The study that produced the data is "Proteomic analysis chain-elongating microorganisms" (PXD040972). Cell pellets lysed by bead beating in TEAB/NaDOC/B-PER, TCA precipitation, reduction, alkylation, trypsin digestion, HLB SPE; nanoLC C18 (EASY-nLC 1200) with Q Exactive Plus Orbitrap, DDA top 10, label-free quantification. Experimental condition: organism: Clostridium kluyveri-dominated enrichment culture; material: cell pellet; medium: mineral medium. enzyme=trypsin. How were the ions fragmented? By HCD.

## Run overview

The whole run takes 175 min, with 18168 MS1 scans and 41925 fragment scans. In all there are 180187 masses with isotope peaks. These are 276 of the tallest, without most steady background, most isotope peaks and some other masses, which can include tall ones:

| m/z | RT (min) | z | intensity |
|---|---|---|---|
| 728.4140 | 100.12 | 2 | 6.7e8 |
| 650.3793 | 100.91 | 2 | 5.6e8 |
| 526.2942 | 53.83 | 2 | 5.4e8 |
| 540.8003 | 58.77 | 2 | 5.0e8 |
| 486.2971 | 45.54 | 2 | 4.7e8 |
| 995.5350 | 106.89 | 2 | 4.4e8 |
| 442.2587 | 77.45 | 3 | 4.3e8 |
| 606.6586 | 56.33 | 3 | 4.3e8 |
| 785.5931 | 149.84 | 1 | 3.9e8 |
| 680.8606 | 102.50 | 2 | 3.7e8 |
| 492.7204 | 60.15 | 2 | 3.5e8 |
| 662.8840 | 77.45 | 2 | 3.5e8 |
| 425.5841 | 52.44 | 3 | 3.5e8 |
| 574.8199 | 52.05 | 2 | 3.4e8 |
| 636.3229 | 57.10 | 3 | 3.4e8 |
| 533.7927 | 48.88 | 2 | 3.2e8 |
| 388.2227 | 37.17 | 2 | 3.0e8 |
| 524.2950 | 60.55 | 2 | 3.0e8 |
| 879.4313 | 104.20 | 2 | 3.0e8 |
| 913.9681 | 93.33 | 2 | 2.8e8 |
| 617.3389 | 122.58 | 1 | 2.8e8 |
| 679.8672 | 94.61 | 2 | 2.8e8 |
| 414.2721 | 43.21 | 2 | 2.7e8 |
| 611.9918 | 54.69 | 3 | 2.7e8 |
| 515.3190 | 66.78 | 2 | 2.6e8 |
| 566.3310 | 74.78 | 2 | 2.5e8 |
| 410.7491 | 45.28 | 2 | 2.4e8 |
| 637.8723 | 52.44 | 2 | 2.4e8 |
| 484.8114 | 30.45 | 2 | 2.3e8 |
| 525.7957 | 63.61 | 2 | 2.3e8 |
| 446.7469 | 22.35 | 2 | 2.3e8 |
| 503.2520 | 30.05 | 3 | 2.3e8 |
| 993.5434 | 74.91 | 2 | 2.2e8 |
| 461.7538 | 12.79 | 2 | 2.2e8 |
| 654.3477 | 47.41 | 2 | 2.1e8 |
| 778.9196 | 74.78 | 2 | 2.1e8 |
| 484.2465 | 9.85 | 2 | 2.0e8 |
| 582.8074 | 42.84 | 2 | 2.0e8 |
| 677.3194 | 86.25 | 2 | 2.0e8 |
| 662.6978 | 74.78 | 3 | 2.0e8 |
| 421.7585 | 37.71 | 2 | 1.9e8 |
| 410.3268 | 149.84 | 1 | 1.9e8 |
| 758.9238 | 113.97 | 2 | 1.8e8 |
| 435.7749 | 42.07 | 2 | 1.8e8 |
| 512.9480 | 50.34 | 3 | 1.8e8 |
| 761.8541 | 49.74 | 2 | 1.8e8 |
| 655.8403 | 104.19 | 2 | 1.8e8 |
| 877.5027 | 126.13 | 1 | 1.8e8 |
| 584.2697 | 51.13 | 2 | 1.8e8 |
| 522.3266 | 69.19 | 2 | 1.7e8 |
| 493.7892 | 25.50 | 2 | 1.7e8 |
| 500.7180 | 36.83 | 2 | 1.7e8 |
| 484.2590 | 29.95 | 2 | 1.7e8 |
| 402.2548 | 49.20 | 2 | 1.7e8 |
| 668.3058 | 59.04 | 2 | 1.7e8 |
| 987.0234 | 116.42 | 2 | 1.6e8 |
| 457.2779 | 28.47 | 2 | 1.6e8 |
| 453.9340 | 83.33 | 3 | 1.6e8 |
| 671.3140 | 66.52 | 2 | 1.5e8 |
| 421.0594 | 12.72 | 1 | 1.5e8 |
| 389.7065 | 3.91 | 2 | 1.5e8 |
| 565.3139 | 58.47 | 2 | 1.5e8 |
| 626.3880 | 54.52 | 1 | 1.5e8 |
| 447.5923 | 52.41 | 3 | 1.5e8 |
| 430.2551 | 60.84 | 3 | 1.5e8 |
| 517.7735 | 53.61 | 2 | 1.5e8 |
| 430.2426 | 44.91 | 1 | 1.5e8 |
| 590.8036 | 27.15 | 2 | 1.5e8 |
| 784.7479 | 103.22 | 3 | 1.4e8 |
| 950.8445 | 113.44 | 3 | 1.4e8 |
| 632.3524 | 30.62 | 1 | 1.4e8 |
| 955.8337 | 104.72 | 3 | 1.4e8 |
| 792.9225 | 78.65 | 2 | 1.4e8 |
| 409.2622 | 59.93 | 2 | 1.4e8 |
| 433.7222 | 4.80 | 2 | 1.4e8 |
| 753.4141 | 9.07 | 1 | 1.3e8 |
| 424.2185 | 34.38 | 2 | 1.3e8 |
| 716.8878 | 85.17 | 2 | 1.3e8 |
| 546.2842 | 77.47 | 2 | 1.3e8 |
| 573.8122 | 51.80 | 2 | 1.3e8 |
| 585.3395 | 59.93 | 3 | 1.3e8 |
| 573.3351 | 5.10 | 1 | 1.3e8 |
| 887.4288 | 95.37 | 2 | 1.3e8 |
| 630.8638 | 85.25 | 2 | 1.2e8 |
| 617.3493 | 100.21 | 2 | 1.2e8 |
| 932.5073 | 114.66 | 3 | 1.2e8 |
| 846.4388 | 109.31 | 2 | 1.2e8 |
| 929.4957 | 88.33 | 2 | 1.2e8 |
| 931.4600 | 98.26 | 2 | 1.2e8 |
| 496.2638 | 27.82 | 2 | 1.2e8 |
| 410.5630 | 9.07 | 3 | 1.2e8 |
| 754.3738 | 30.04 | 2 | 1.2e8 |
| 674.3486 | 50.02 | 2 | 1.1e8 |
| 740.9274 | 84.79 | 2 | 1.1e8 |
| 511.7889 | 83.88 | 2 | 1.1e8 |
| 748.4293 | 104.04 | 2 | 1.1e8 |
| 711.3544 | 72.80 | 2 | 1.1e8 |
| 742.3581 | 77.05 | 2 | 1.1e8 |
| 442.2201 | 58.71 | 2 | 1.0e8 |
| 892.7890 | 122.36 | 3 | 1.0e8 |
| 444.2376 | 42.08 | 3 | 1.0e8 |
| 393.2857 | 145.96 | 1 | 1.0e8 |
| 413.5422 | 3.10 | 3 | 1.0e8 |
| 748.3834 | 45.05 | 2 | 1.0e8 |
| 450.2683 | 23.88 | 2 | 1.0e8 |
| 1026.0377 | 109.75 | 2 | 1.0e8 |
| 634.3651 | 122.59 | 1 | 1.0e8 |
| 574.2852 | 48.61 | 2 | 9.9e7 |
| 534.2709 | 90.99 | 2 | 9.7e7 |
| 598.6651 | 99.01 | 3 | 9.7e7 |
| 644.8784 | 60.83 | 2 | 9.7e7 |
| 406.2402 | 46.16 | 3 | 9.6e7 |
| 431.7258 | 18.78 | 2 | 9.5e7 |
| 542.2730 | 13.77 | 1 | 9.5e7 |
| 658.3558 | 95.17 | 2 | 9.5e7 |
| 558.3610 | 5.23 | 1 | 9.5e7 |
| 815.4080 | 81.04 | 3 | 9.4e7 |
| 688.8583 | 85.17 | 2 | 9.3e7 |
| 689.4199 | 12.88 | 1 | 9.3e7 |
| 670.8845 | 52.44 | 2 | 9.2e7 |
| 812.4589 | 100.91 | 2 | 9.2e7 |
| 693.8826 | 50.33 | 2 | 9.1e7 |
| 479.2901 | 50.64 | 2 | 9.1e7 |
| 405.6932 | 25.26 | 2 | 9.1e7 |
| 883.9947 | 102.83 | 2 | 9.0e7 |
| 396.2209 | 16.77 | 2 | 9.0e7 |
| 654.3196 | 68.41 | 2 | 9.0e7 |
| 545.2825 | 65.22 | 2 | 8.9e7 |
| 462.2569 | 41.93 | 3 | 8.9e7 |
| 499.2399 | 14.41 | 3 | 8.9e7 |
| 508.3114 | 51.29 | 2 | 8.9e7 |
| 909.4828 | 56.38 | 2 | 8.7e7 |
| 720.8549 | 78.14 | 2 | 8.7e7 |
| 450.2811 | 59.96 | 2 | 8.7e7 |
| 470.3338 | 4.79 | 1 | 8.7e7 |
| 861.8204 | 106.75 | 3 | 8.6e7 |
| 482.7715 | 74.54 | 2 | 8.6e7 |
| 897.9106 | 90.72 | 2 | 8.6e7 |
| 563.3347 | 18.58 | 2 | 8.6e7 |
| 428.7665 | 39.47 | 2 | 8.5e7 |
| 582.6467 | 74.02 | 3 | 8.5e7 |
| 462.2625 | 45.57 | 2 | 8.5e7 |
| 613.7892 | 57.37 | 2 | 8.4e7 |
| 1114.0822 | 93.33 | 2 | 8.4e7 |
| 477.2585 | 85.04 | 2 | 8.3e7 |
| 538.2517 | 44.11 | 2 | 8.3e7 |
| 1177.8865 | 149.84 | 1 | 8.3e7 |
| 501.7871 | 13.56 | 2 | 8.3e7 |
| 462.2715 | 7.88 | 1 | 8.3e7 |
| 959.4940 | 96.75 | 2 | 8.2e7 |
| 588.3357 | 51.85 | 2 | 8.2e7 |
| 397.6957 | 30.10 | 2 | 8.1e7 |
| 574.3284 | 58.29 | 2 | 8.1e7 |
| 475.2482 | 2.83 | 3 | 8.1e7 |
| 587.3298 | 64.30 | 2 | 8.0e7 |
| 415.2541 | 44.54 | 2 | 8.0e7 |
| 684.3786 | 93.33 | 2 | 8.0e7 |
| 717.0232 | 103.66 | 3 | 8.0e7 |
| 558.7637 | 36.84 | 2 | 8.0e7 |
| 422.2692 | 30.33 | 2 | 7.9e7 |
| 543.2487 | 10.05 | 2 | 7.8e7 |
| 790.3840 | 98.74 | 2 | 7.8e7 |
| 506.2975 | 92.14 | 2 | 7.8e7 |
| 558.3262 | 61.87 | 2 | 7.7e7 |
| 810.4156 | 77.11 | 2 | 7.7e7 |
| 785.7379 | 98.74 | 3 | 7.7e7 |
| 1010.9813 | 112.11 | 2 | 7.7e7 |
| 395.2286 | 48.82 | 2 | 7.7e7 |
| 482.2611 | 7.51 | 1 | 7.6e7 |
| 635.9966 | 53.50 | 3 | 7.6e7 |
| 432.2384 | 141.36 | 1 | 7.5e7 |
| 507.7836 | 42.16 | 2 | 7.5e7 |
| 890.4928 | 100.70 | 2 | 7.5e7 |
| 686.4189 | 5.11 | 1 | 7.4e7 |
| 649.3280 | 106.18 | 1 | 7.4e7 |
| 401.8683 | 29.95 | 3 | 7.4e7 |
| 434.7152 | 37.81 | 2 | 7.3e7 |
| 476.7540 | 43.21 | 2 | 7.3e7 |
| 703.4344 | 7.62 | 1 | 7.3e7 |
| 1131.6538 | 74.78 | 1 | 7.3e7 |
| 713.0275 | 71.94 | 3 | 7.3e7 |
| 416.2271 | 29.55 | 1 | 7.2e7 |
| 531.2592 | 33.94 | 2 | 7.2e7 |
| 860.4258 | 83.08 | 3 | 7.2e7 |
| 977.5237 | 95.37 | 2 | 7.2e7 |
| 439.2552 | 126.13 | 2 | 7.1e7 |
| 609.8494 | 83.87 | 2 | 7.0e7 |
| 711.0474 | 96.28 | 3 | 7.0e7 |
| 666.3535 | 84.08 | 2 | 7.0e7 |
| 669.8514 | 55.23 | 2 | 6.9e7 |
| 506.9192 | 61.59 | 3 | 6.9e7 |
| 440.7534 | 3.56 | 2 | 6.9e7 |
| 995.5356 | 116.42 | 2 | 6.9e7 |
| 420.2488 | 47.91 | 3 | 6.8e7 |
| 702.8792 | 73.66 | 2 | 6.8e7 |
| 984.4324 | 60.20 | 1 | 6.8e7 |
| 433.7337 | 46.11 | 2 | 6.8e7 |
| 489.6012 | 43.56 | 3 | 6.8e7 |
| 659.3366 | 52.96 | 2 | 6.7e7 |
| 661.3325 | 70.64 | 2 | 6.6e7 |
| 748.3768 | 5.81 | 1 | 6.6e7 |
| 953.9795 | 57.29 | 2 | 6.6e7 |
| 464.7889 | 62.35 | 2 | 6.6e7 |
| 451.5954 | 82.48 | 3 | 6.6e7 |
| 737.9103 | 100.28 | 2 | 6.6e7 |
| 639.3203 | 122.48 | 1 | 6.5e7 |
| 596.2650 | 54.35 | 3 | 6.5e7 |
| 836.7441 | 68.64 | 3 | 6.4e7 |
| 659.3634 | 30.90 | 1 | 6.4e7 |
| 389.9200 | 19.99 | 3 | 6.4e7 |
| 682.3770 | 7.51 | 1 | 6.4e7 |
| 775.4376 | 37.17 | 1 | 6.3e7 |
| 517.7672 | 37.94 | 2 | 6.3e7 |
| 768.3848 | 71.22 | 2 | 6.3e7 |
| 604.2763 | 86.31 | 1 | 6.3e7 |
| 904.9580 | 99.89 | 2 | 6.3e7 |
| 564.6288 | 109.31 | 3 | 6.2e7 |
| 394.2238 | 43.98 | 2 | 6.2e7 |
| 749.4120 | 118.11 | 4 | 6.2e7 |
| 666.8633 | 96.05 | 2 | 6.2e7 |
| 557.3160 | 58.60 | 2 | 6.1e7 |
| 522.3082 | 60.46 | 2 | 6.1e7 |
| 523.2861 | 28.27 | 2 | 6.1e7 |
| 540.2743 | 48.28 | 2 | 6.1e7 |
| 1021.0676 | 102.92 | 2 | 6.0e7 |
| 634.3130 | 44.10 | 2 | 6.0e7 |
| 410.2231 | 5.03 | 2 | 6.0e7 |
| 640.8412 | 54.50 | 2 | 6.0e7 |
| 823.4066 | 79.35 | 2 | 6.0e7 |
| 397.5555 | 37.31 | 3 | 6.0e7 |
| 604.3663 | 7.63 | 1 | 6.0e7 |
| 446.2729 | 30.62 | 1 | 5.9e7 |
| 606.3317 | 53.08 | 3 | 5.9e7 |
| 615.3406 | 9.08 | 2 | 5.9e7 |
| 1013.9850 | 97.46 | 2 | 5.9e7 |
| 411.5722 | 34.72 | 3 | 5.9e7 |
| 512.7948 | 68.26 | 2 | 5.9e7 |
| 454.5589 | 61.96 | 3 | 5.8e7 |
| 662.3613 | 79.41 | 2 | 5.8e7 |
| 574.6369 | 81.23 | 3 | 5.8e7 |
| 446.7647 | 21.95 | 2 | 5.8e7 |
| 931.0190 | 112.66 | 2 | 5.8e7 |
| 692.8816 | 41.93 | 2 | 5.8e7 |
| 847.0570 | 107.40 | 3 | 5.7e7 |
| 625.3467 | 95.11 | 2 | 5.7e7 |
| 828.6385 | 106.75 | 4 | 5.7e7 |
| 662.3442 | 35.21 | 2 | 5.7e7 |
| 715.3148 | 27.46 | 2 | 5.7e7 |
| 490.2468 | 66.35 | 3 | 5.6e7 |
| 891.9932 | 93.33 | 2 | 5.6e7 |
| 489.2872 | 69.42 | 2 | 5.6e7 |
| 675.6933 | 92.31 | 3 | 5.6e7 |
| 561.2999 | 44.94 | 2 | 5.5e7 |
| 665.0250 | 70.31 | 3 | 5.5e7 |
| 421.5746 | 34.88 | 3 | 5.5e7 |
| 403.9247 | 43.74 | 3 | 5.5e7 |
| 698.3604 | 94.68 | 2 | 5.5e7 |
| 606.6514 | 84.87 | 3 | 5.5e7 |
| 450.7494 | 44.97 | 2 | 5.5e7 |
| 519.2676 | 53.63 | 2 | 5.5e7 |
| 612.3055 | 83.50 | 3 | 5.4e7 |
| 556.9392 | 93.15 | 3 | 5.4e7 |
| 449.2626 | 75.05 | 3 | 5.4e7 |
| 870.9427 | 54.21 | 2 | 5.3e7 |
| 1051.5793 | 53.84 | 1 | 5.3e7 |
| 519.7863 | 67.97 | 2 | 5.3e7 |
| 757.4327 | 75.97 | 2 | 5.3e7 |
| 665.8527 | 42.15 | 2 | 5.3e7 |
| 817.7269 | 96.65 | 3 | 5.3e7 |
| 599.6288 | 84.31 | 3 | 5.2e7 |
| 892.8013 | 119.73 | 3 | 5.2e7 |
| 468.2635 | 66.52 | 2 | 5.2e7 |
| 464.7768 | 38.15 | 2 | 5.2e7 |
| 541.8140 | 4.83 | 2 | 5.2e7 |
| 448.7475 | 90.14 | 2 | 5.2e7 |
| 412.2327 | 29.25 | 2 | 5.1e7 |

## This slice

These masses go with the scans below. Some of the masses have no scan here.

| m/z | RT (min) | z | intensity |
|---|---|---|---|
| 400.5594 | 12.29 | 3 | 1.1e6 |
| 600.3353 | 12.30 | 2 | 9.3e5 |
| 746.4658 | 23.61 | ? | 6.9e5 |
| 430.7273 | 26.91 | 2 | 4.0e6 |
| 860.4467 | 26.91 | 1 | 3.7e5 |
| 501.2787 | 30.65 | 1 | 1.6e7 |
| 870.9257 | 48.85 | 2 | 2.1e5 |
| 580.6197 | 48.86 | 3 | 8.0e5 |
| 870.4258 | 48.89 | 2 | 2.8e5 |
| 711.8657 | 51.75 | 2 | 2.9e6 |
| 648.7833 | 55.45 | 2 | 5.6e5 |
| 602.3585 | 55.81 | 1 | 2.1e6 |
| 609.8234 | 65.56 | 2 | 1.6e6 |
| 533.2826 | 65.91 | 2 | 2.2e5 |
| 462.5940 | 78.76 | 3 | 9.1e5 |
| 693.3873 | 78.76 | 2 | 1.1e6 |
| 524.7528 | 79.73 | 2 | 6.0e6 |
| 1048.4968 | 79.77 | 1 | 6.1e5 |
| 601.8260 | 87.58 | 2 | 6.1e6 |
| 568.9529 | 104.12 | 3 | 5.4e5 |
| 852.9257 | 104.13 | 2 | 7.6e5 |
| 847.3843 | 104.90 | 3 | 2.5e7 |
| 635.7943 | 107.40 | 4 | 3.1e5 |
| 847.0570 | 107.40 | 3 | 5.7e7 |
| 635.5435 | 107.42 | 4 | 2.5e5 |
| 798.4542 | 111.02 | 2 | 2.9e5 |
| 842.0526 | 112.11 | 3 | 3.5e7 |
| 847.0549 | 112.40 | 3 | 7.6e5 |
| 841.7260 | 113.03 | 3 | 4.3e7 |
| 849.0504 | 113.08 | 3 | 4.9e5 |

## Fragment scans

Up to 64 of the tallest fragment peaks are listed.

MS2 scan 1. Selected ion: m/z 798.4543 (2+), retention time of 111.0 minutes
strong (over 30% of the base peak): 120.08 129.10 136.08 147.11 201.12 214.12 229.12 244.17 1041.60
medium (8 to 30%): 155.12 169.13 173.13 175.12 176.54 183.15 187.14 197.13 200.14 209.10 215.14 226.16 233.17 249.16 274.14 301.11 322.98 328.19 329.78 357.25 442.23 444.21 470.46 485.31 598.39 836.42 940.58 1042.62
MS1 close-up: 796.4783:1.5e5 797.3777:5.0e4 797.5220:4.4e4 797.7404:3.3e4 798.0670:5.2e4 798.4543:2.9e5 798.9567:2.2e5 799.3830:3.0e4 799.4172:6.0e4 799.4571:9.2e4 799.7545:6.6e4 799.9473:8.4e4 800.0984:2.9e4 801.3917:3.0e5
Possible identities:
#1 DLVNITENVIQLPK: 99%
Matched peaks:
m/z 147.11: y1
m/z 244.17: y2
m/z 357.25: y3
m/z 485.31: y4
m/z 598.39: y5
m/z 1041.60: y9
m/z 229.12: b2
m/z 328.19: b3
m/z 442.23: b4
m/z 129.10: y1-H2O
m/z 226.16: y2-H2O
m/z 201.12: a2
m/z 444.21: int. TENV

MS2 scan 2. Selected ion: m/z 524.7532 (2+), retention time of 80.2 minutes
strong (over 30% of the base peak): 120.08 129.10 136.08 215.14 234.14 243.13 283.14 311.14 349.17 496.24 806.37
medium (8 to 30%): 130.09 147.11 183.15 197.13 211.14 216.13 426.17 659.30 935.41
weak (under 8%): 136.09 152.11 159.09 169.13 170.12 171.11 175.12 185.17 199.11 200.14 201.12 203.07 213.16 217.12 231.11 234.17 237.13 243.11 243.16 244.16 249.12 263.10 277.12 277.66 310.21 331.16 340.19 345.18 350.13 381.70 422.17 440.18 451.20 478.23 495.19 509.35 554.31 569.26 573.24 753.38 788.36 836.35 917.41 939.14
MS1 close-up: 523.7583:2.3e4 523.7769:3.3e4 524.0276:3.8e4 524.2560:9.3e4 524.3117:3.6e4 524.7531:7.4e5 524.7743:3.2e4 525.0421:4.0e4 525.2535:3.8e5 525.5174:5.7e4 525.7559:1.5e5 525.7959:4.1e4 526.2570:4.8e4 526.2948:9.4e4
Possible identities:
#1 LEFYFDSK: 99%
Matched peaks:
m/z 147.11: y1
m/z 234.14: y2
m/z 349.17: y3
m/z 496.24: y4
m/z 659.30: y5
m/z 806.37: y6
m/z 935.41: y7
m/z 243.13: b2
m/z 129.10: y1-H2O
m/z 130.09: y1-NH3
m/z 216.13: y2-H2O
m/z 217.12: y2-NH3
m/z 331.16: y3-H2O
m/z 478.23: y4-H2O
m/z 788.36: y6-H2O
m/z 917.41: y7-H2O
m/z 215.14: a2
m/z 203.07: int. DS
m/z 249.12: int. EF-CO
m/z 263.10: int. FD
m/z 277.12: int. EF
m/z 283.14: int. FY-CO
m/z 311.14: int. FY
m/z 350.13: int. FDS
m/z 422.17: int. EFY-H2O
m/z 426.17: int. YFD
m/z 440.18: int. EFY
m/z 573.24: int. FYFD
m/z 120.08: imm F
m/z 136.08: imm Y

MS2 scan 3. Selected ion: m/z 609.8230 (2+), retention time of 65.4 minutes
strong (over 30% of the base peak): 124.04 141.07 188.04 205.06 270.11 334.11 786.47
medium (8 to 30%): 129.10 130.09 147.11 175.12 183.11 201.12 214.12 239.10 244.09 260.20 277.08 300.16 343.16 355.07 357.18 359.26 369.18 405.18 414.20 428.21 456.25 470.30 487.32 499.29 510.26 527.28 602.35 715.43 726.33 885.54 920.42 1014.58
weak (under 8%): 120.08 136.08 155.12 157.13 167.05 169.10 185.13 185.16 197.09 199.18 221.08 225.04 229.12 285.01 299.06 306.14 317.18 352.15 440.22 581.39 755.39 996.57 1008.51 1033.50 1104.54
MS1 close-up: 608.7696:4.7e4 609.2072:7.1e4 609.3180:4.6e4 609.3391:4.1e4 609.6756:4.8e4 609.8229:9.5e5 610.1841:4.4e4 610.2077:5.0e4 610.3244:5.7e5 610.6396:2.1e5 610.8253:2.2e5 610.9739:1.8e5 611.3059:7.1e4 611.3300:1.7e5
Possible identities:
#1 GM[+15.9949]EVAIDQVLK: 99%
Matched peaks:
m/z 147.11: y1
m/z 260.20: y2
m/z 359.26: y3
m/z 487.32: y4
m/z 602.35: y5
m/z 715.43: y6
m/z 786.47: y7
m/z 885.54: y8
m/z 1014.58: y9
m/z 205.06: b2
m/z 334.11: b3
m/z 129.10: y1-H2O
m/z 130.09: y1-NH3
m/z 470.30: y4-NH3
m/z 996.57: y9-H2O
m/z 141.07: b2-CH4SO
m/z 270.11: b3-CH4SO
m/z 369.18: b4-CH4SO
m/z 440.22: b5-CH4SO
m/z 300.16: int. EVA
m/z 343.16: int. DQV
m/z 357.18: int. IDQ
m/z 428.21: int. AIDQ
m/z 456.25: int. IDQV

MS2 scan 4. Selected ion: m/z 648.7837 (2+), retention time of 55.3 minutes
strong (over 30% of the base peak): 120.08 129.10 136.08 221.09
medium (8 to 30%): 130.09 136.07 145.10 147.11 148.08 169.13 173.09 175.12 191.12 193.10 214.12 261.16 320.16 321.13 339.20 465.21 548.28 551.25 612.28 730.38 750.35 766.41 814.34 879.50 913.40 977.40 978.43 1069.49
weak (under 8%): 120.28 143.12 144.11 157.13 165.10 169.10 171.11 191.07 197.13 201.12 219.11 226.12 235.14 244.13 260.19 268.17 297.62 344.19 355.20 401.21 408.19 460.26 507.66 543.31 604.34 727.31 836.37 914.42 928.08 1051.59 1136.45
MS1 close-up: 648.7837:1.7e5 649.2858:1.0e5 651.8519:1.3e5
Possible identities:
#1 YGVYSDFGM[+15.9949]NK: 99%
Matched peaks:
m/z 147.11: y1
m/z 261.16: y2
m/z 408.19: y3
m/z 465.21: y4
m/z 612.28: y5
m/z 727.31: y6
m/z 814.34: y7
m/z 977.40: y8
m/z 221.09: b2
m/z 320.16: b3
m/z 129.10: y1-H2O
m/z 130.09: y1-NH3
m/z 244.13: y2-NH3
m/z 344.19: y3-CH4SO
m/z 401.21: y4-CH4SO
m/z 548.28: y5-CH4SO
m/z 750.35: y7-CH4SO
m/z 1069.49: y10-CH4SO
m/z 193.10: a2
m/z 120.08: imm F
m/z 136.08: imm Y

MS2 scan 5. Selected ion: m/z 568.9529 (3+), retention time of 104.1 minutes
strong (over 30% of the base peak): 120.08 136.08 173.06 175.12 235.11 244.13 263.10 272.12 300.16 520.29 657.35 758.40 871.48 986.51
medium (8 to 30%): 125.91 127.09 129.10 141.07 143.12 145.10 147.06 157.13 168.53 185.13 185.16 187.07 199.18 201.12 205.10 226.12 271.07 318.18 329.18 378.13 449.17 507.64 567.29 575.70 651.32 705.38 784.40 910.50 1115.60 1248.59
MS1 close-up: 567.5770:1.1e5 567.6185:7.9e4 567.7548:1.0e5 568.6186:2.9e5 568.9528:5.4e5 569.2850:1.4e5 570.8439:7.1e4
Possible identities:
#1 DGVIADFDITHTMLR picked at isotope +1: 99%
Matched peaks:
m/z 175.12: y1
m/z 520.29: y4
m/z 657.35: y5
m/z 329.18: y5 2+
m/z 758.40: y6
m/z 871.48: y7
m/z 986.51: y8
m/z 567.29: y9 2+
m/z 1248.59: y10
m/z 173.06: b2
m/z 272.12: b3
m/z 651.32: y11-H2O 2+
m/z 244.13: a3
m/z 157.13: int. IA-CO
m/z 185.13: int. IA
m/z 187.07: int. AD
m/z 235.11: int. DF-CO
m/z 263.10: int. DF
m/z 300.16: int. IAD
m/z 378.13: int. DFD
m/z 449.17: int. ADFD
m/z 120.08: imm F

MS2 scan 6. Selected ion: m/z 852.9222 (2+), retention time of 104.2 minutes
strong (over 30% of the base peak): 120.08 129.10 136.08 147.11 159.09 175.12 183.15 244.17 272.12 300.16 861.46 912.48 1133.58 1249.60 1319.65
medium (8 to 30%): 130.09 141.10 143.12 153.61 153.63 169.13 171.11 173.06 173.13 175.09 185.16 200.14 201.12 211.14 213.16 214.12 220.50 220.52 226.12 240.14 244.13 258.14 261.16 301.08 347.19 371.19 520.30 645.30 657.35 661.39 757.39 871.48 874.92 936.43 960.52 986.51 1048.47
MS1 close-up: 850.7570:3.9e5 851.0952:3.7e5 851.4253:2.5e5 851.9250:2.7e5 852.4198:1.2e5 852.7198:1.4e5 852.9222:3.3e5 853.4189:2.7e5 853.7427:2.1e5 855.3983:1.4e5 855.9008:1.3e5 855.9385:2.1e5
Possible identities:
#1 DGVIADFDITHTMLR picked at isotope +1: 99%
Matched peaks:
m/z 175.12: y1
m/z 520.30: y4
m/z 657.35: y5
m/z 871.48: y7
m/z 986.51: y8
m/z 1133.58: y9
m/z 1319.65: y11
m/z 173.06: b2
m/z 272.12: b3
m/z 757.39: y13-H2O 2+
m/z 244.13: a3
m/z 300.16: int. IAD
m/z 120.08: imm F

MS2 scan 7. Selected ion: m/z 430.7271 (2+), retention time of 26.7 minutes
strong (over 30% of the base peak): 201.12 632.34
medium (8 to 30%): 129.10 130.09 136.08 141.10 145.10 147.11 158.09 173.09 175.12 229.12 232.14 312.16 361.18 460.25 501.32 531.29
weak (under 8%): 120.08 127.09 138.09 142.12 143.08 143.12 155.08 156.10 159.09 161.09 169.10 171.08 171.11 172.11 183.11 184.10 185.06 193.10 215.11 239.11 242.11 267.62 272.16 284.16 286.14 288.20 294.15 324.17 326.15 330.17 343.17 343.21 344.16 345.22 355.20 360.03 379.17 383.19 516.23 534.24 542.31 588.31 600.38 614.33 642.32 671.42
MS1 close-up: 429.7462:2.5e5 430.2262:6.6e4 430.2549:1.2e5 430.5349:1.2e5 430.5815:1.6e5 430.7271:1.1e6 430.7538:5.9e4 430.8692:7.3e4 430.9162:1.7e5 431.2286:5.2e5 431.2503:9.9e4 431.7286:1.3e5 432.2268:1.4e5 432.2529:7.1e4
Possible identities:
#1 DLTAVEGR: 99%
Matched peaks:
m/z 175.12: y1
m/z 232.14: y2
m/z 361.18: y3
m/z 460.25: y4
m/z 531.29: y5
m/z 632.34: y6
m/z 229.12: b2
m/z 330.17: b3
m/z 158.09: y1-NH3
m/z 215.11: y2-NH3
m/z 343.17: y3-H2O
m/z 344.16: y3-NH3
m/z 614.33: y6-H2O
m/z 312.16: b3-H2O
m/z 383.19: b4-H2O
m/z 201.12: a2
m/z 143.12: int. AV-CO
m/z 145.10: int. TA-CO
m/z 155.08: int. TA-H2O
m/z 171.11: int. AV
m/z 173.09: int. TA
m/z 272.16: int. TAV
m/z 286.14: int. VEG

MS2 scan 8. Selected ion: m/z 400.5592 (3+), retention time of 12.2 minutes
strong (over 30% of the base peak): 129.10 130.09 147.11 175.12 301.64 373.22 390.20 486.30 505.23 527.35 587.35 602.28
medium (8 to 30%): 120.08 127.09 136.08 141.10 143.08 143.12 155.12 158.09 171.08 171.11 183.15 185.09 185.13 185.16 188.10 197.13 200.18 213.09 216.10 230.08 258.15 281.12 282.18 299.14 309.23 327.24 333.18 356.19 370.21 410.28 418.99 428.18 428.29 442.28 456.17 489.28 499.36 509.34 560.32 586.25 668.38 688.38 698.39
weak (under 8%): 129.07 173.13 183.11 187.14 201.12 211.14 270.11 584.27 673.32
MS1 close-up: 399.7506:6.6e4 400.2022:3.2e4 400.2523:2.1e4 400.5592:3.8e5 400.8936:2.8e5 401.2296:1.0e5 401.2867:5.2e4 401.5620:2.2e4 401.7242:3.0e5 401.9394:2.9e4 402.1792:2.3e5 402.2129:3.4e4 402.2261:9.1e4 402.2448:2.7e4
Possible identities:
#1 KVVTVAPDGGEK: 99%
Matched peaks:
m/z 147.11: y1
m/z 333.18: y3
m/z 390.20: y4
m/z 505.23: y5
m/z 602.28: y6
m/z 301.64: y6 2+
m/z 673.32: y7
m/z 327.24: b3
m/z 428.29: b4
m/z 527.35: b5
m/z 129.10: y1-H2O
m/z 130.09: y1-NH3
m/z 258.15: y2-H2O
m/z 584.27: y6-H2O
m/z 211.14: b2-NH3
m/z 309.23: b3-H2O
m/z 155.12: b3-H2O 2+
m/z 410.28: b4-H2O
m/z 509.34: b5-H2O
m/z 200.18: a2
m/z 499.36: a5
m/z 230.08: int. DGG
m/z 270.11: int. PDG
m/z 456.17: int. PDGGE

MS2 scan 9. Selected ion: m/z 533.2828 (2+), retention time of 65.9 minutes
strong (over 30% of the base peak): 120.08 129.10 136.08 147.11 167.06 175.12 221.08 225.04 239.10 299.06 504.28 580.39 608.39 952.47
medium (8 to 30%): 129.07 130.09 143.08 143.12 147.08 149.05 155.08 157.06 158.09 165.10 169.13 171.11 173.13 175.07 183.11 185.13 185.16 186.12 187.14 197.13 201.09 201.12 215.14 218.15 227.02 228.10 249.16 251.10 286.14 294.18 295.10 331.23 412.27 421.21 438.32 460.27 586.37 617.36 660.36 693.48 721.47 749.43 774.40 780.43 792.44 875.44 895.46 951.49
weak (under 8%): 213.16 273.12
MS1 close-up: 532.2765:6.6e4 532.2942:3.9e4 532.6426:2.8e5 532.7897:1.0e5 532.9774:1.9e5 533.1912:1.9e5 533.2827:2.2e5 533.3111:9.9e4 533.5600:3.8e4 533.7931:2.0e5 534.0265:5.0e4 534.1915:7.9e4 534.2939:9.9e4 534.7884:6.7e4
Possible identities:
#1 LGDYITLDR: 99%
Matched peaks:
m/z 175.12: y1
m/z 504.28: y4
m/z 617.36: y5
m/z 780.43: y6
m/z 895.46: y7
m/z 952.47: y8
m/z 171.11: b2
m/z 286.14: b3
m/z 158.09: y1-NH3
m/z 273.12: y2-NH3
m/z 143.12: a2
m/z 136.08: imm Y

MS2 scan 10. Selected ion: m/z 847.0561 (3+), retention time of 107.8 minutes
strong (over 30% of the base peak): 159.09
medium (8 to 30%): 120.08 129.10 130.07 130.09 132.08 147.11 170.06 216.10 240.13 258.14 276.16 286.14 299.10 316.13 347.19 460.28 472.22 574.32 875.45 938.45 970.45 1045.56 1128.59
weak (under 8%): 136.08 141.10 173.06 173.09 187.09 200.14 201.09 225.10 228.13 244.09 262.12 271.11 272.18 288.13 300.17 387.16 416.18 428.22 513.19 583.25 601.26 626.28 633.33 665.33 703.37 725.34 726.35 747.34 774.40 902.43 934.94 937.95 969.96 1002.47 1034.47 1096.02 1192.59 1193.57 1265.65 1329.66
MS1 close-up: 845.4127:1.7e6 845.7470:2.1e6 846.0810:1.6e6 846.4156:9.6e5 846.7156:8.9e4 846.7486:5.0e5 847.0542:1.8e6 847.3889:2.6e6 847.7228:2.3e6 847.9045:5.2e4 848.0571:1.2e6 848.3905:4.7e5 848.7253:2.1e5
Possible identities:
#1 DGLWEAFNNYHM[+15.9949]GITAENIAEK: 99%
Matched peaks:
m/z 147.11: y1
m/z 276.16: y2
m/z 347.19: y3
m/z 460.28: y4
m/z 574.32: y5
m/z 703.37: y6
m/z 774.40: y7
m/z 875.45: y8
m/z 1045.56: y10
m/z 1192.59: y11
m/z 1329.66: y12
m/z 665.33: y12 2+
m/z 969.96: y17 2+
m/z 1034.47: y18 2+
m/z 173.06: b2
m/z 286.14: b3
m/z 472.22: b4
m/z 601.26: b5
m/z 129.10: y1-H2O
m/z 130.09: y1-NH3
m/z 1128.59: y11-CH4SO
m/z 1265.65: y12-CH4SO
m/z 633.33: y12-CH4SO 2+
m/z 937.95: y17-CH4SO 2+
m/z 583.25: b5-H2O
m/z 258.14: a3
m/z 173.09: int. TA
m/z 200.14: int. NI-CO
m/z 201.09: int. EA
m/z 228.13: int. NI
m/z 244.09: int. EN
m/z 262.12: int. FN
m/z 272.18: int. LW-CO
m/z 288.13: int. WE-CO
m/z 300.17: int. LW
m/z 316.13: int. WE
m/z 387.16: int. WEA
m/z 416.18: int. TAEN
m/z 428.22: int. AENI
m/z 120.08: imm F
m/z 136.08: imm Y
m/z 159.09: imm W
m/z 938.45: y17-CH4SO 2+ 13C
m/z 970.45: y17 2+ 13C

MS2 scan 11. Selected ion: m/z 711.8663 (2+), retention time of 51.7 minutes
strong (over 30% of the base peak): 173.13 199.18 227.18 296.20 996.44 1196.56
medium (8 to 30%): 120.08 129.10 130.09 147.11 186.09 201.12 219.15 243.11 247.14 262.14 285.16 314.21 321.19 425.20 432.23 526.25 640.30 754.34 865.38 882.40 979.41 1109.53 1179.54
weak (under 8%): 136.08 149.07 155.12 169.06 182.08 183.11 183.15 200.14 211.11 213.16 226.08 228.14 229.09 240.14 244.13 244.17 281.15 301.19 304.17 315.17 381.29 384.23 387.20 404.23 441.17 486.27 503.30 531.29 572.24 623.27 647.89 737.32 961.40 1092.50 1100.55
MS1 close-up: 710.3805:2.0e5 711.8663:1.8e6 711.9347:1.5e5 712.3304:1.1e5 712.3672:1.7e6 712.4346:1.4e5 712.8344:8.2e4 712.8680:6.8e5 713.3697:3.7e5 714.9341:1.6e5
Possible identities:
#1 LLSLNQNNTYDK: 99%
Matched peaks:
m/z 147.11: y1
m/z 262.14: y2
m/z 425.20: y3
m/z 526.25: y4
m/z 640.30: y5
m/z 754.34: y6
m/z 882.40: y7
m/z 996.44: y8
m/z 1109.53: y9
m/z 1196.56: y10
m/z 227.18: b2
m/z 314.21: b3
m/z 129.10: y1-H2O
m/z 130.09: y1-NH3
m/z 244.13: y2-H2O
m/z 623.27: y5-NH3
m/z 737.32: y6-NH3
m/z 865.38: y7-NH3
m/z 979.41: y8-NH3
m/z 1092.50: y9-NH3
m/z 1179.54: y10-NH3
m/z 296.20: b3-H2O
m/z 199.18: a2
m/z 173.13: int. LS-CO
m/z 183.11: int. LS-H2O
m/z 200.14: int. LN-CO
m/z 201.12: int. LS
m/z 228.14: int. LN
m/z 229.09: int. NN
m/z 243.11: int. NQ
m/z 315.17: int. SLN
m/z 136.08: imm Y

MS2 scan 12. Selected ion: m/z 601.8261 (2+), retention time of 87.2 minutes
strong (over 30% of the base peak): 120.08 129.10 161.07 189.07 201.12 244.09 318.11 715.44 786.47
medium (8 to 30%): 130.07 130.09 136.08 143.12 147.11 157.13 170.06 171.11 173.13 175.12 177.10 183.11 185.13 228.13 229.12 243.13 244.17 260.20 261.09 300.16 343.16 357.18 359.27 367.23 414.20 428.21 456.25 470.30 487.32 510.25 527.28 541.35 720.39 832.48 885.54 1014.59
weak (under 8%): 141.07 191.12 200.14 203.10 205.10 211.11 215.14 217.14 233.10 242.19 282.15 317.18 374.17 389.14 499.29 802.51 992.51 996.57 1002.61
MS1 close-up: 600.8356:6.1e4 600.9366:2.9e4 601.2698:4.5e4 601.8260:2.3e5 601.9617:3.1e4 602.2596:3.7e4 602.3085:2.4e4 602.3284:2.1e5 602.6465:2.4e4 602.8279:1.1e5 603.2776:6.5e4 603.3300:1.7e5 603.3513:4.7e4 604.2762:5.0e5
Relative to scan 3, the neutral mass is about 15.99 Da lighter. Recurring here: that scan's y1, y2, y3, y4, y6, y7, y8 and y9. Shifted by that mass: scan 3's b2 to 189.07, b3 to 318.11.
Possible identities:
#1 GMEVAIDQVLK: 99%
Matched peaks:
m/z 147.11: y1
m/z 260.20: y2
m/z 359.27: y3
m/z 487.32: y4
m/z 715.44: y6
m/z 786.47: y7
m/z 885.54: y8
m/z 1014.59: y9
m/z 189.07: b2
m/z 318.11: b3
m/z 129.10: y1-H2O
m/z 130.09: y1-NH3
m/z 242.19: y2-H2O
m/z 470.30: y4-NH3
m/z 996.57: y9-H2O
m/z 161.07: a2
m/z 143.12: int. VA-CO
m/z 157.13: int. AI-CO
m/z 171.11: int. VA
m/z 185.13: int. AI
m/z 200.14: int. QV-CO
m/z 201.12: int. EV-CO
m/z 211.11: int. EV-H2O
m/z 228.13: int. QV
m/z 229.12: int. EV
m/z 233.10: int. ME-CO
m/z 244.09: int. DQ
m/z 261.09: int. ME
m/z 282.15: int. EVA-H2O
m/z 300.16: int. EVA
m/z 343.16: int. DQV
m/z 357.18: int. IDQ
m/z 428.21: int. AIDQ
m/z 456.25: int. IDQV

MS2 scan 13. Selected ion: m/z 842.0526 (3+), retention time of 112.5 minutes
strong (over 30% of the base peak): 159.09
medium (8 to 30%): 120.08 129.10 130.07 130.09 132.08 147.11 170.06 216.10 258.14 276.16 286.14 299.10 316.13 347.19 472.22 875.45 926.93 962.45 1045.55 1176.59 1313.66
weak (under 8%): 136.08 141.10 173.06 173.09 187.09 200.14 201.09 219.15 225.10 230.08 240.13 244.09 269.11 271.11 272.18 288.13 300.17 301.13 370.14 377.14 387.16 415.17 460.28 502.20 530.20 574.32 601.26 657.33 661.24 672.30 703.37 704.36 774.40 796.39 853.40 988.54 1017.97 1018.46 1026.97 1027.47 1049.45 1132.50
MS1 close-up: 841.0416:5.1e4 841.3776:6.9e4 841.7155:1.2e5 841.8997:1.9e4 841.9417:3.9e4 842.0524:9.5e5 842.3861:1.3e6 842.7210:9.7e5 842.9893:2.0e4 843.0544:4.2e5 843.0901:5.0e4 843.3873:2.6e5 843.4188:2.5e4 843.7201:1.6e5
Compared with scan 10, the neutral mass is about 15.01 Da lighter. Shared peaks include scan 10's y2, y3, y4, y5, y6, y7, y8 and y10. Shifted by that mass, divided by the ion's charge: that scan's y17 2+ to 962.45, y18 2+ to 1026.97.
Possible identities:
#1 DGLWEAFNN[+0.9840]YHMGITAENIAEK: 60%
#2 DGLWEAFN[+0.9840]NYHMGITAENIAEK: 35%
Positional isomers that this scan does not fully resolve.
Matched peaks, assuming the first:
m/z 147.11: y1
m/z 276.16: y2
m/z 347.19: y3
m/z 460.28: y4
m/z 574.32: y5
m/z 703.37: y6
m/z 774.40: y7
m/z 875.45: y8
m/z 988.54: y9
m/z 1045.55: y10
m/z 1176.59: y11
m/z 1313.66: y12
m/z 657.33: y12 2+
m/z 853.40: y15 2+
m/z 926.93: y16 2+
m/z 962.45: y17 2+
m/z 1026.97: y18 2+
m/z 173.06: b2
m/z 286.14: b3
m/z 472.22: b4
m/z 601.26: b5
m/z 672.30: b6
m/z 129.10: y1-H2O
m/z 130.09: y1-NH3
m/z 1017.97: y18-H2O 2+
m/z 1018.46: y18-NH3 2+
m/z 258.14: a3
m/z 173.09: int. TA
m/z 201.09: int. EA
m/z 230.08: int. NN[+0.9840]
m/z 244.09: int. EN
m/z 269.11: int. HM
m/z 272.18: int. LW-CO
m/z 288.13: int. WE-CO
m/z 300.17: int. LW
m/z 301.13: int. YH
m/z 316.13: int. WE
m/z 377.14: int. FNN[+0.9840]
m/z 387.16: int. WEA
m/z 530.20: int. NN[+0.9840]YH
m/z 120.08: imm F
m/z 136.08: imm Y
m/z 159.09: imm W
m/z 1027.47: y18 2+ 13C

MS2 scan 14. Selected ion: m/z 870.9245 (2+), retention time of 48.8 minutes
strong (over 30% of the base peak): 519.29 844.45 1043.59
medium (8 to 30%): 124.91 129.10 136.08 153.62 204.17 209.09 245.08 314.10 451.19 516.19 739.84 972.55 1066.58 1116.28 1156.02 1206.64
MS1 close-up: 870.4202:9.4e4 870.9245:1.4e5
Possible identities:
#1 DESTTYAKPIDSGLSR picked at isotope +1: 90%
Matched peaks:
m/z 519.29: y5
m/z 844.45: y8
m/z 972.55: y9
m/z 1043.59: y10
m/z 1206.64: y11
m/z 245.08: b2
m/z 314.10: b3-H2O
m/z 516.19: b5-H2O
m/z 136.08: imm Y

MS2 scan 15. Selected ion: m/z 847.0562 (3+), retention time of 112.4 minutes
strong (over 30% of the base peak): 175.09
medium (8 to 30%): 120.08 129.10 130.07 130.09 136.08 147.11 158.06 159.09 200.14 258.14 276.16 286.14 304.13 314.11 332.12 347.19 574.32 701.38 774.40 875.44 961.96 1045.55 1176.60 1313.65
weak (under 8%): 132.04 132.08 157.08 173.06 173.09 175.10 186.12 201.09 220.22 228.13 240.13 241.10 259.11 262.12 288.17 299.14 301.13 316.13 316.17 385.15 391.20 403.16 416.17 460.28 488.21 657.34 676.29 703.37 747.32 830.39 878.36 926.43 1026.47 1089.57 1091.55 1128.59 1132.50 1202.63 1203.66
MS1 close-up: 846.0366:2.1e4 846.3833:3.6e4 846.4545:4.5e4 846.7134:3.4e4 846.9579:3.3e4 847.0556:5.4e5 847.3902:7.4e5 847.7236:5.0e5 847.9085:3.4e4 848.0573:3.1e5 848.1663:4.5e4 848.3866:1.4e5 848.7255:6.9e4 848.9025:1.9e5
The same precursor as scan 10, but 5 min later. A modification may sit on another residue here, which would move the fragments between the two sites. Shared peaks include that scan's y2, y3, y4, y5, y6, y7, y8 and y10.
Possible identities:
#1 DGLW[+15.9949]EAFNNYHMGITAENIAEK: 99%
Matched peaks:
m/z 147.11: y1
m/z 276.16: y2
m/z 347.19: y3
m/z 460.28: y4
m/z 574.32: y5
m/z 703.37: y6
m/z 774.40: y7
m/z 875.44: y8
m/z 1045.55: y10
m/z 1176.60: y11
m/z 1313.65: y12
m/z 657.34: y12 2+
m/z 926.43: y16 2+
m/z 961.96: y17 2+
m/z 1026.47: y18 2+
m/z 173.06: b2
m/z 286.14: b3
m/z 488.21: b4
m/z 1132.50: b20 2+
m/z 129.10: y1-H2O
m/z 130.09: y1-NH3
m/z 258.14: a3
m/z 173.09: int. TA
m/z 200.14: int. NI-CO
m/z 201.09: int. EA
m/z 228.13: int. NI
m/z 262.12: int. FN
m/z 288.17: int. LW[+15.9949]-CO
m/z 301.13: int. YH
m/z 304.13: int. W[+15.9949]E-CO
m/z 314.11: int. W[+15.9949]E-H2O
m/z 316.17: int. LW[+15.9949]
m/z 332.12: int. W[+15.9949]E
m/z 385.15: int. W[+15.9949]EA-H2O
m/z 403.16: int. W[+15.9949]EA
m/z 120.08: imm F
m/z 136.08: imm Y
m/z 159.09: imm W

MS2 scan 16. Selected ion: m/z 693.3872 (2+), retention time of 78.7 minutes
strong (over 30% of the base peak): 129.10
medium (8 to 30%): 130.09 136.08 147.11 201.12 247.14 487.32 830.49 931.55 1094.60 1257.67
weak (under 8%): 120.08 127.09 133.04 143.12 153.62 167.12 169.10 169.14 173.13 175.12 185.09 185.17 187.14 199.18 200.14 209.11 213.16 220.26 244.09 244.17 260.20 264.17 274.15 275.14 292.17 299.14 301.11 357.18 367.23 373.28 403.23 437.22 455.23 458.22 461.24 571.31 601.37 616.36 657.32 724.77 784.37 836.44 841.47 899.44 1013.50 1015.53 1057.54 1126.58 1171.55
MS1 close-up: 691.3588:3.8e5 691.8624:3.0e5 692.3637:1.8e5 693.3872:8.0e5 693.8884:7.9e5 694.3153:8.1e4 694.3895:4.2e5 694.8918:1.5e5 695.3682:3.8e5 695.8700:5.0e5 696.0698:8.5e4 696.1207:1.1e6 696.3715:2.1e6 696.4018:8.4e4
Possible identities:
#1 KYYTTIENLIK: 99%
Matched peaks:
m/z 147.11: y1
m/z 260.20: y2
m/z 373.28: y3
m/z 487.32: y4
m/z 616.36: y5
m/z 830.49: y7
m/z 931.55: y8
m/z 1094.60: y9
m/z 1257.67: y10
m/z 292.17: b2
m/z 455.23: b3
m/z 657.32: b5
m/z 899.44: b7
m/z 1013.50: b8
m/z 1126.58: b9
m/z 129.10: y1-H2O
m/z 130.09: y1-NH3
m/z 274.15: b2-H2O
m/z 275.14: b2-NH3
m/z 437.22: b3-H2O
m/z 264.17: a2
m/z 244.09: int. EN
m/z 357.18: int. IEN
m/z 458.22: int. TIEN
m/z 136.08: imm Y

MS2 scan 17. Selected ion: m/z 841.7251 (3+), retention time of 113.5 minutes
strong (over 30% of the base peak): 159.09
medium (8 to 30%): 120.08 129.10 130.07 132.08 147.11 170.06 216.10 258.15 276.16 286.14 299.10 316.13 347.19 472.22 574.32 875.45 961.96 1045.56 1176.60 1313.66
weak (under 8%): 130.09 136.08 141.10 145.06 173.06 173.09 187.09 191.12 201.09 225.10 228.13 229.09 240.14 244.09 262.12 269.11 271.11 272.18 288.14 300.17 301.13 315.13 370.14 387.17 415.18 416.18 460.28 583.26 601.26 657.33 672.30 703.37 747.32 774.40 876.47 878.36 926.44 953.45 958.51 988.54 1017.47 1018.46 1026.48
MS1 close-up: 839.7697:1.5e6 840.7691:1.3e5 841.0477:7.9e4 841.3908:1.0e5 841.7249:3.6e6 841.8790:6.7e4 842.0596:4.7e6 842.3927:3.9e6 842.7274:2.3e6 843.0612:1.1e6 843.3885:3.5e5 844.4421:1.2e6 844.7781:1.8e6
Against scan 10, the neutral mass is about 15.99 Da lighter. Recurring here: scan 10's y2, y3, y4, y5, y6, y7, y8 and y10. Moved by the same mass, divided by the ion's charge: that scan's y11 to 1176.60, y12 to 1313.66, y12 2+ to 657.33, y17 2+ to 961.96, y18 2+ to 1026.48.
Possible identities:
#1 DGLWEAFNNYHMGITAENIAEK: 99%
Matched peaks:
m/z 147.11: y1
m/z 276.16: y2
m/z 347.19: y3
m/z 460.28: y4
m/z 574.32: y5
m/z 703.37: y6
m/z 774.40: y7
m/z 875.45: y8
m/z 988.54: y9
m/z 1045.56: y10
m/z 1176.60: y11
m/z 1313.66: y12
m/z 657.33: y12 2+
m/z 926.44: y16 2+
m/z 961.96: y17 2+
m/z 1026.48: y18 2+
m/z 173.06: b2
m/z 286.14: b3
m/z 472.22: b4
m/z 601.26: b5
m/z 672.30: b6
m/z 129.10: y1-H2O
m/z 130.09: y1-NH3
m/z 953.45: y17-NH3 2+
m/z 1017.47: y18-H2O 2+
m/z 583.26: b5-H2O
m/z 145.06: a2
m/z 258.15: a3
m/z 173.09: int. TA
m/z 201.09: int. EA
m/z 228.13: int. NI
m/z 229.09: int. NN
m/z 244.09: int. EN
m/z 262.12: int. FN
m/z 269.11: int. HM
m/z 272.18: int. LW-CO
m/z 288.14: int. WE-CO
m/z 300.17: int. LW
m/z 301.13: int. YH
m/z 315.13: int. AEN
m/z 316.13: int. WE
m/z 387.17: int. WEA
m/z 416.18: int. TAEN
m/z 120.08: imm F
m/z 136.08: imm Y
m/z 159.09: imm W

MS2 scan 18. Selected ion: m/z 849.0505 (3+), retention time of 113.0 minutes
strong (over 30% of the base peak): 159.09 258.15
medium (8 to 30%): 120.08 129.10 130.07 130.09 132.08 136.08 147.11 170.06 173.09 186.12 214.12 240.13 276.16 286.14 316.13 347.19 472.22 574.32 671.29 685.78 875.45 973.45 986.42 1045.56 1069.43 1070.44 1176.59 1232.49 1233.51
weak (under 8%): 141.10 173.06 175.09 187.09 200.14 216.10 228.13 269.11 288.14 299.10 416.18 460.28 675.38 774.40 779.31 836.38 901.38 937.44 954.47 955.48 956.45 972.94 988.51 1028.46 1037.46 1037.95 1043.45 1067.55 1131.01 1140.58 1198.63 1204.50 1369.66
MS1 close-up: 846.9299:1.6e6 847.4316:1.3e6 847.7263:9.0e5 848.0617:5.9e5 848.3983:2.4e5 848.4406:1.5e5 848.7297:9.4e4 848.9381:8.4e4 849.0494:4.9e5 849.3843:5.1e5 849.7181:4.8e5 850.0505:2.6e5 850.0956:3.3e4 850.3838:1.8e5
Possible identities: unknown

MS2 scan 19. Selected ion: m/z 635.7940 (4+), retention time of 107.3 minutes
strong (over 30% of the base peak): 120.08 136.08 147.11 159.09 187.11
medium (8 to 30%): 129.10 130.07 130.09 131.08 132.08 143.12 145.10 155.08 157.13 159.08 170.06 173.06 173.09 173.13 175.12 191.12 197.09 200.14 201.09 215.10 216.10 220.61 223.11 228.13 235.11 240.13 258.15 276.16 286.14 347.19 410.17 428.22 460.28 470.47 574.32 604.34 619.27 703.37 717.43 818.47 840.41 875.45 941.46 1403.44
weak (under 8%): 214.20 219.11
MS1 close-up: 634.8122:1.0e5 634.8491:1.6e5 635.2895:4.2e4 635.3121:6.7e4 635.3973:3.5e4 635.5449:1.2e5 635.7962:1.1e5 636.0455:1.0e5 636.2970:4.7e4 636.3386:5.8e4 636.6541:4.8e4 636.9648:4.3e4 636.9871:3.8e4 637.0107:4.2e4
Possible identities:
#1 DGLWEAFNNYHM[+15.9949]GITAENIAEK picked at isotope +1: 85%
Matched peaks:
m/z 147.11: y1
m/z 276.16: y2
m/z 347.19: y3
m/z 460.28: y4
m/z 574.32: y5
m/z 703.37: y6
m/z 875.45: y8
m/z 173.06: b2
m/z 286.14: b3
m/z 129.10: y1-H2O
m/z 130.09: y1-NH3
m/z 130.07: y2-NH3 2+
m/z 258.15: a3
m/z 145.10: int. TA-CO
m/z 155.08: int. TA-H2O
m/z 173.09: int. TA
m/z 191.12: int. AF-CO
m/z 200.14: int. NI-CO
m/z 201.09: int. EA
m/z 219.11: int. AF
m/z 228.13: int. NI
m/z 428.22: int. AENI
m/z 120.08: imm F
m/z 136.08: imm Y
m/z 159.09: imm W

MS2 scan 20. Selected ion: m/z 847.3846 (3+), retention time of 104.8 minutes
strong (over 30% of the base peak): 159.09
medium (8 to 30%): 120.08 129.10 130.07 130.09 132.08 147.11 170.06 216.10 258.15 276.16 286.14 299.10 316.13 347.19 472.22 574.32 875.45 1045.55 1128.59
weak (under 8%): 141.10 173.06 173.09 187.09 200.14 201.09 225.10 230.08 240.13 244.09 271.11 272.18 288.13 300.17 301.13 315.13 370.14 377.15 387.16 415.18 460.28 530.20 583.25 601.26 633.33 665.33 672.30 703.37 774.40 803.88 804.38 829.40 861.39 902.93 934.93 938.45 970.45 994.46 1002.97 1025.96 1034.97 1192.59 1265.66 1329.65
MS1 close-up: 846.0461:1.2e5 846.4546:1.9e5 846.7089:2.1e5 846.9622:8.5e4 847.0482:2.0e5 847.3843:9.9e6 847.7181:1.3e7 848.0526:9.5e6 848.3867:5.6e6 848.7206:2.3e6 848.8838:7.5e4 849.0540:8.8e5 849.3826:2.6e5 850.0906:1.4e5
Against scan 15, the neutral mass is about 0.99 Da heavier. The peaks in common include scan 15's y2, y3, y4, y5, y6, y7, y8 and y10.
Possible identities:
#1 DGLWEAFN[+0.9840]NYHM[+15.9949]GITAENIAEK: 75%
#2 DGLWEAFNN[+0.9840]YHM[+15.9949]GITAENIAEK: 20%
Positional isomers that this scan does not fully resolve.
Matched peaks, assuming the first:
m/z 147.11: y1
m/z 276.16: y2
m/z 347.19: y3
m/z 460.28: y4
m/z 574.32: y5
m/z 703.37: y6
m/z 774.40: y7
m/z 875.45: y8
m/z 1045.55: y10
m/z 1192.59: y11
m/z 1329.65: y12
m/z 665.33: y12 2+
m/z 803.88: y14 2+
m/z 861.39: y15 2+
m/z 934.93: y16 2+
m/z 970.45: y17 2+
m/z 1034.97: y18 2+
m/z 173.06: b2
m/z 286.14: b3
m/z 472.22: b4
m/z 601.26: b5
m/z 672.30: b6
m/z 129.10: y1-H2O
m/z 130.09: y1-NH3
m/z 1128.59: y11-CH4SO
m/z 1265.66: y12-CH4SO
m/z 633.33: y12-CH4SO 2+
m/z 829.40: y15-CH4SO 2+
m/z 902.93: y16-CH4SO 2+
m/z 938.45: y17-CH4SO 2+
m/z 1002.97: y18-CH4SO 2+
m/z 1025.96: y18-H2O 2+
m/z 583.25: b5-H2O
m/z 258.15: a3
m/z 173.09: int. TA
m/z 201.09: int. EA
m/z 230.08: int. N[+0.9840]N
m/z 244.09: int. EN
m/z 272.18: int. LW-CO
m/z 288.13: int. WE-CO
m/z 300.17: int. LW
m/z 301.13: int. YH
m/z 315.13: int. AEN
m/z 316.13: int. WE
m/z 377.15: int. FN[+0.9840]N
m/z 387.16: int. WEA
m/z 415.18: int. NYH
m/z 530.20: int. N[+0.9840]NYH
m/z 120.08: imm F
m/z 159.09: imm W
m/z 804.38: y14 2+ 13C

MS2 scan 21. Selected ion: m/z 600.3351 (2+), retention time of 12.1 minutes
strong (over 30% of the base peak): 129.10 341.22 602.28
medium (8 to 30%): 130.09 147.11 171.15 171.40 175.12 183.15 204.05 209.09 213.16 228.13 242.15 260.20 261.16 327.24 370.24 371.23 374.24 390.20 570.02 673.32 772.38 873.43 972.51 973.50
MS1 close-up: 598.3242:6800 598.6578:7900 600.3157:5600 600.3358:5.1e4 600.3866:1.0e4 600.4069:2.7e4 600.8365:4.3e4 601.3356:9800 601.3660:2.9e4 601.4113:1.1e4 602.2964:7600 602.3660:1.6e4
Same neutral mass as scan 8, in a different charge state and at about the same time. The peaks in common include scan 8's b3, y1, y4, y6 and y7.
Possible identities:
#1 KVVTVAPDGGEK: 99%
Matched peaks:
m/z 147.11: y1
m/z 390.20: y4
m/z 602.28: y6
m/z 673.32: y7
m/z 772.38: y8
m/z 873.43: y9
m/z 327.24: b3
m/z 129.10: y1-H2O
m/z 130.09: y1-NH3
m/z 371.23: int. VTVA

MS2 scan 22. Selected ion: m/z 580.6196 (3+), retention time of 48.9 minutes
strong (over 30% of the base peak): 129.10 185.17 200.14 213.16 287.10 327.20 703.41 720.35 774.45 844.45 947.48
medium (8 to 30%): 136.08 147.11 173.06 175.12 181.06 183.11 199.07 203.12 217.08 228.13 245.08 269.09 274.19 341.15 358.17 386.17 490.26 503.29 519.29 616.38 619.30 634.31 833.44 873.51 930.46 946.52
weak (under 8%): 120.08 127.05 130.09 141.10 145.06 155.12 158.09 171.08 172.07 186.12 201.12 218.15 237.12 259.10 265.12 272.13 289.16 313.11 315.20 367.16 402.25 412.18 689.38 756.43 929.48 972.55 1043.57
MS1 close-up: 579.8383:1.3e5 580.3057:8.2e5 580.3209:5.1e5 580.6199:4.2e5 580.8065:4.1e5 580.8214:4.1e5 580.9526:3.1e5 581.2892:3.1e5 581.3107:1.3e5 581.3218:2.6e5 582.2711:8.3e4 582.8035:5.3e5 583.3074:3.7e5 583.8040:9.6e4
Possible identities:
#1 DESTTYAKPIDSGLSR: 90%
Matched peaks:
m/z 175.12: y1
m/z 519.29: y5
m/z 634.31: y6
m/z 844.45: y8
m/z 972.55: y9
m/z 1043.57: y10
m/z 245.08: b2
m/z 158.09: y1-NH3
m/z 217.08: a2
m/z 136.08: imm Y
Looks chimeric with: VINITESEVR/2 at m/z 580.32, with b2 213.16, y2 274.19, b3 327.20, y4 490.26, y5 619.30, y6 720.35, y7 833.44, y8 947.48

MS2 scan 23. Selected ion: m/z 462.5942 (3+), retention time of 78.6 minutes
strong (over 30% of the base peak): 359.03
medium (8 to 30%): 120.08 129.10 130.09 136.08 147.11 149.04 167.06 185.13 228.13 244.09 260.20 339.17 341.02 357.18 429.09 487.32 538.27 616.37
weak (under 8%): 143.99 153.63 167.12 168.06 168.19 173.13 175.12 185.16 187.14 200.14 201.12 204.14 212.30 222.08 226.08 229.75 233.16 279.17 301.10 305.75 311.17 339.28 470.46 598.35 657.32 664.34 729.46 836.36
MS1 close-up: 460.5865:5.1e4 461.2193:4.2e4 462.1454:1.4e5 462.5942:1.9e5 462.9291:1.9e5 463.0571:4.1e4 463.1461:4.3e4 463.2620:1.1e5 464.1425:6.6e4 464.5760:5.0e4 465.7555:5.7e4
Same neutral mass as scan 16, in a different charge state and at about the same time. Recurring here: that scan's b5, y1, y2, y4 and y5.
Possible identities:
#1 KYYTTIENLIK: 99%
Matched peaks:
m/z 147.11: y1
m/z 260.20: y2
m/z 187.14: y3 2+
m/z 487.32: y4
m/z 616.37: y5
m/z 729.46: y6
m/z 657.32: b5
m/z 129.10: y1-H2O
m/z 130.09: y1-NH3
m/z 598.35: y5-H2O
m/z 538.27: b4-H2O
m/z 339.17: int. IEN-H2O
m/z 357.18: int. IEN
m/z 136.08: imm Y

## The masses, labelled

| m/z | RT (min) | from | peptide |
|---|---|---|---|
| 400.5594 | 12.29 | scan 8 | KVVTVAPDGGEK |
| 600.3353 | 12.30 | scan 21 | KVVTVAPDGGEK |
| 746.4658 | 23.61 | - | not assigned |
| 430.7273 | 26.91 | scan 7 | DLTAVEGR |
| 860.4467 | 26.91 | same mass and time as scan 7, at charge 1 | DLTAVEGR |
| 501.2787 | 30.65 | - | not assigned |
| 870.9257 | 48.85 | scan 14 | DESTTYAKPIDSGLSR picked at isotope +1 |
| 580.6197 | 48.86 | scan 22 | DESTTYAKPIDSGLSR |
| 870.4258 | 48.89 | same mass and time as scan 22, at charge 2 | DESTTYAKPIDSGLSR |
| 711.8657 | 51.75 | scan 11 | LLSLNQNNTYDK |
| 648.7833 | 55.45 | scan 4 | YGVYSDFGM[+15.9949]NK |
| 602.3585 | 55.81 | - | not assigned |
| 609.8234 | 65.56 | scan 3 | GM[+15.9949]EVAIDQVLK |
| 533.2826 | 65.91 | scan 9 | LGDYITLDR |
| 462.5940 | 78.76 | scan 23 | KYYTTIENLIK |
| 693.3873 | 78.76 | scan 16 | KYYTTIENLIK |
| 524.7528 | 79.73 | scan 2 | LEFYFDSK |
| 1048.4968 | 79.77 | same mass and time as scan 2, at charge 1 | LEFYFDSK |
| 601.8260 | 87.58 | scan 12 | GMEVAIDQVLK |
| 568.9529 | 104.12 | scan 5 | DGVIADFDITHTMLR picked at isotope +1 |
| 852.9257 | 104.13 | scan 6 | DGVIADFDITHTMLR picked at isotope +1 |
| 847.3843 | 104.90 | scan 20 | DGLWEAFN[+0.9840]NYHM[+15.9949]GITAENIAEK (site uncertain) |
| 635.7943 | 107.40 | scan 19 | DGLWEAFNNYHM[+15.9949]GITAENIAEK picked at isotope +1 |
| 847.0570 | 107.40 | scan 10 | DGLWEAFNNYHM[+15.9949]GITAENIAEK |
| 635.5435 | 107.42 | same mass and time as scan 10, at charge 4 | DGLWEAFNNYHM[+15.9949]GITAENIAEK |
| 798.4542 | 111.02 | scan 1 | DLVNITENVIQLPK |
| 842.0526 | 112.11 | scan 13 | DGLWEAFNN[+0.9840]YHMGITAENIAEK (site uncertain) |
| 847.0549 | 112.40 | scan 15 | DGLW[+15.9949]EAFNNYHMGITAENIAEK |
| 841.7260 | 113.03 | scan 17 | DGLWEAFNNYHMGITAENIAEK |
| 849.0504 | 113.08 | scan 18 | not assigned |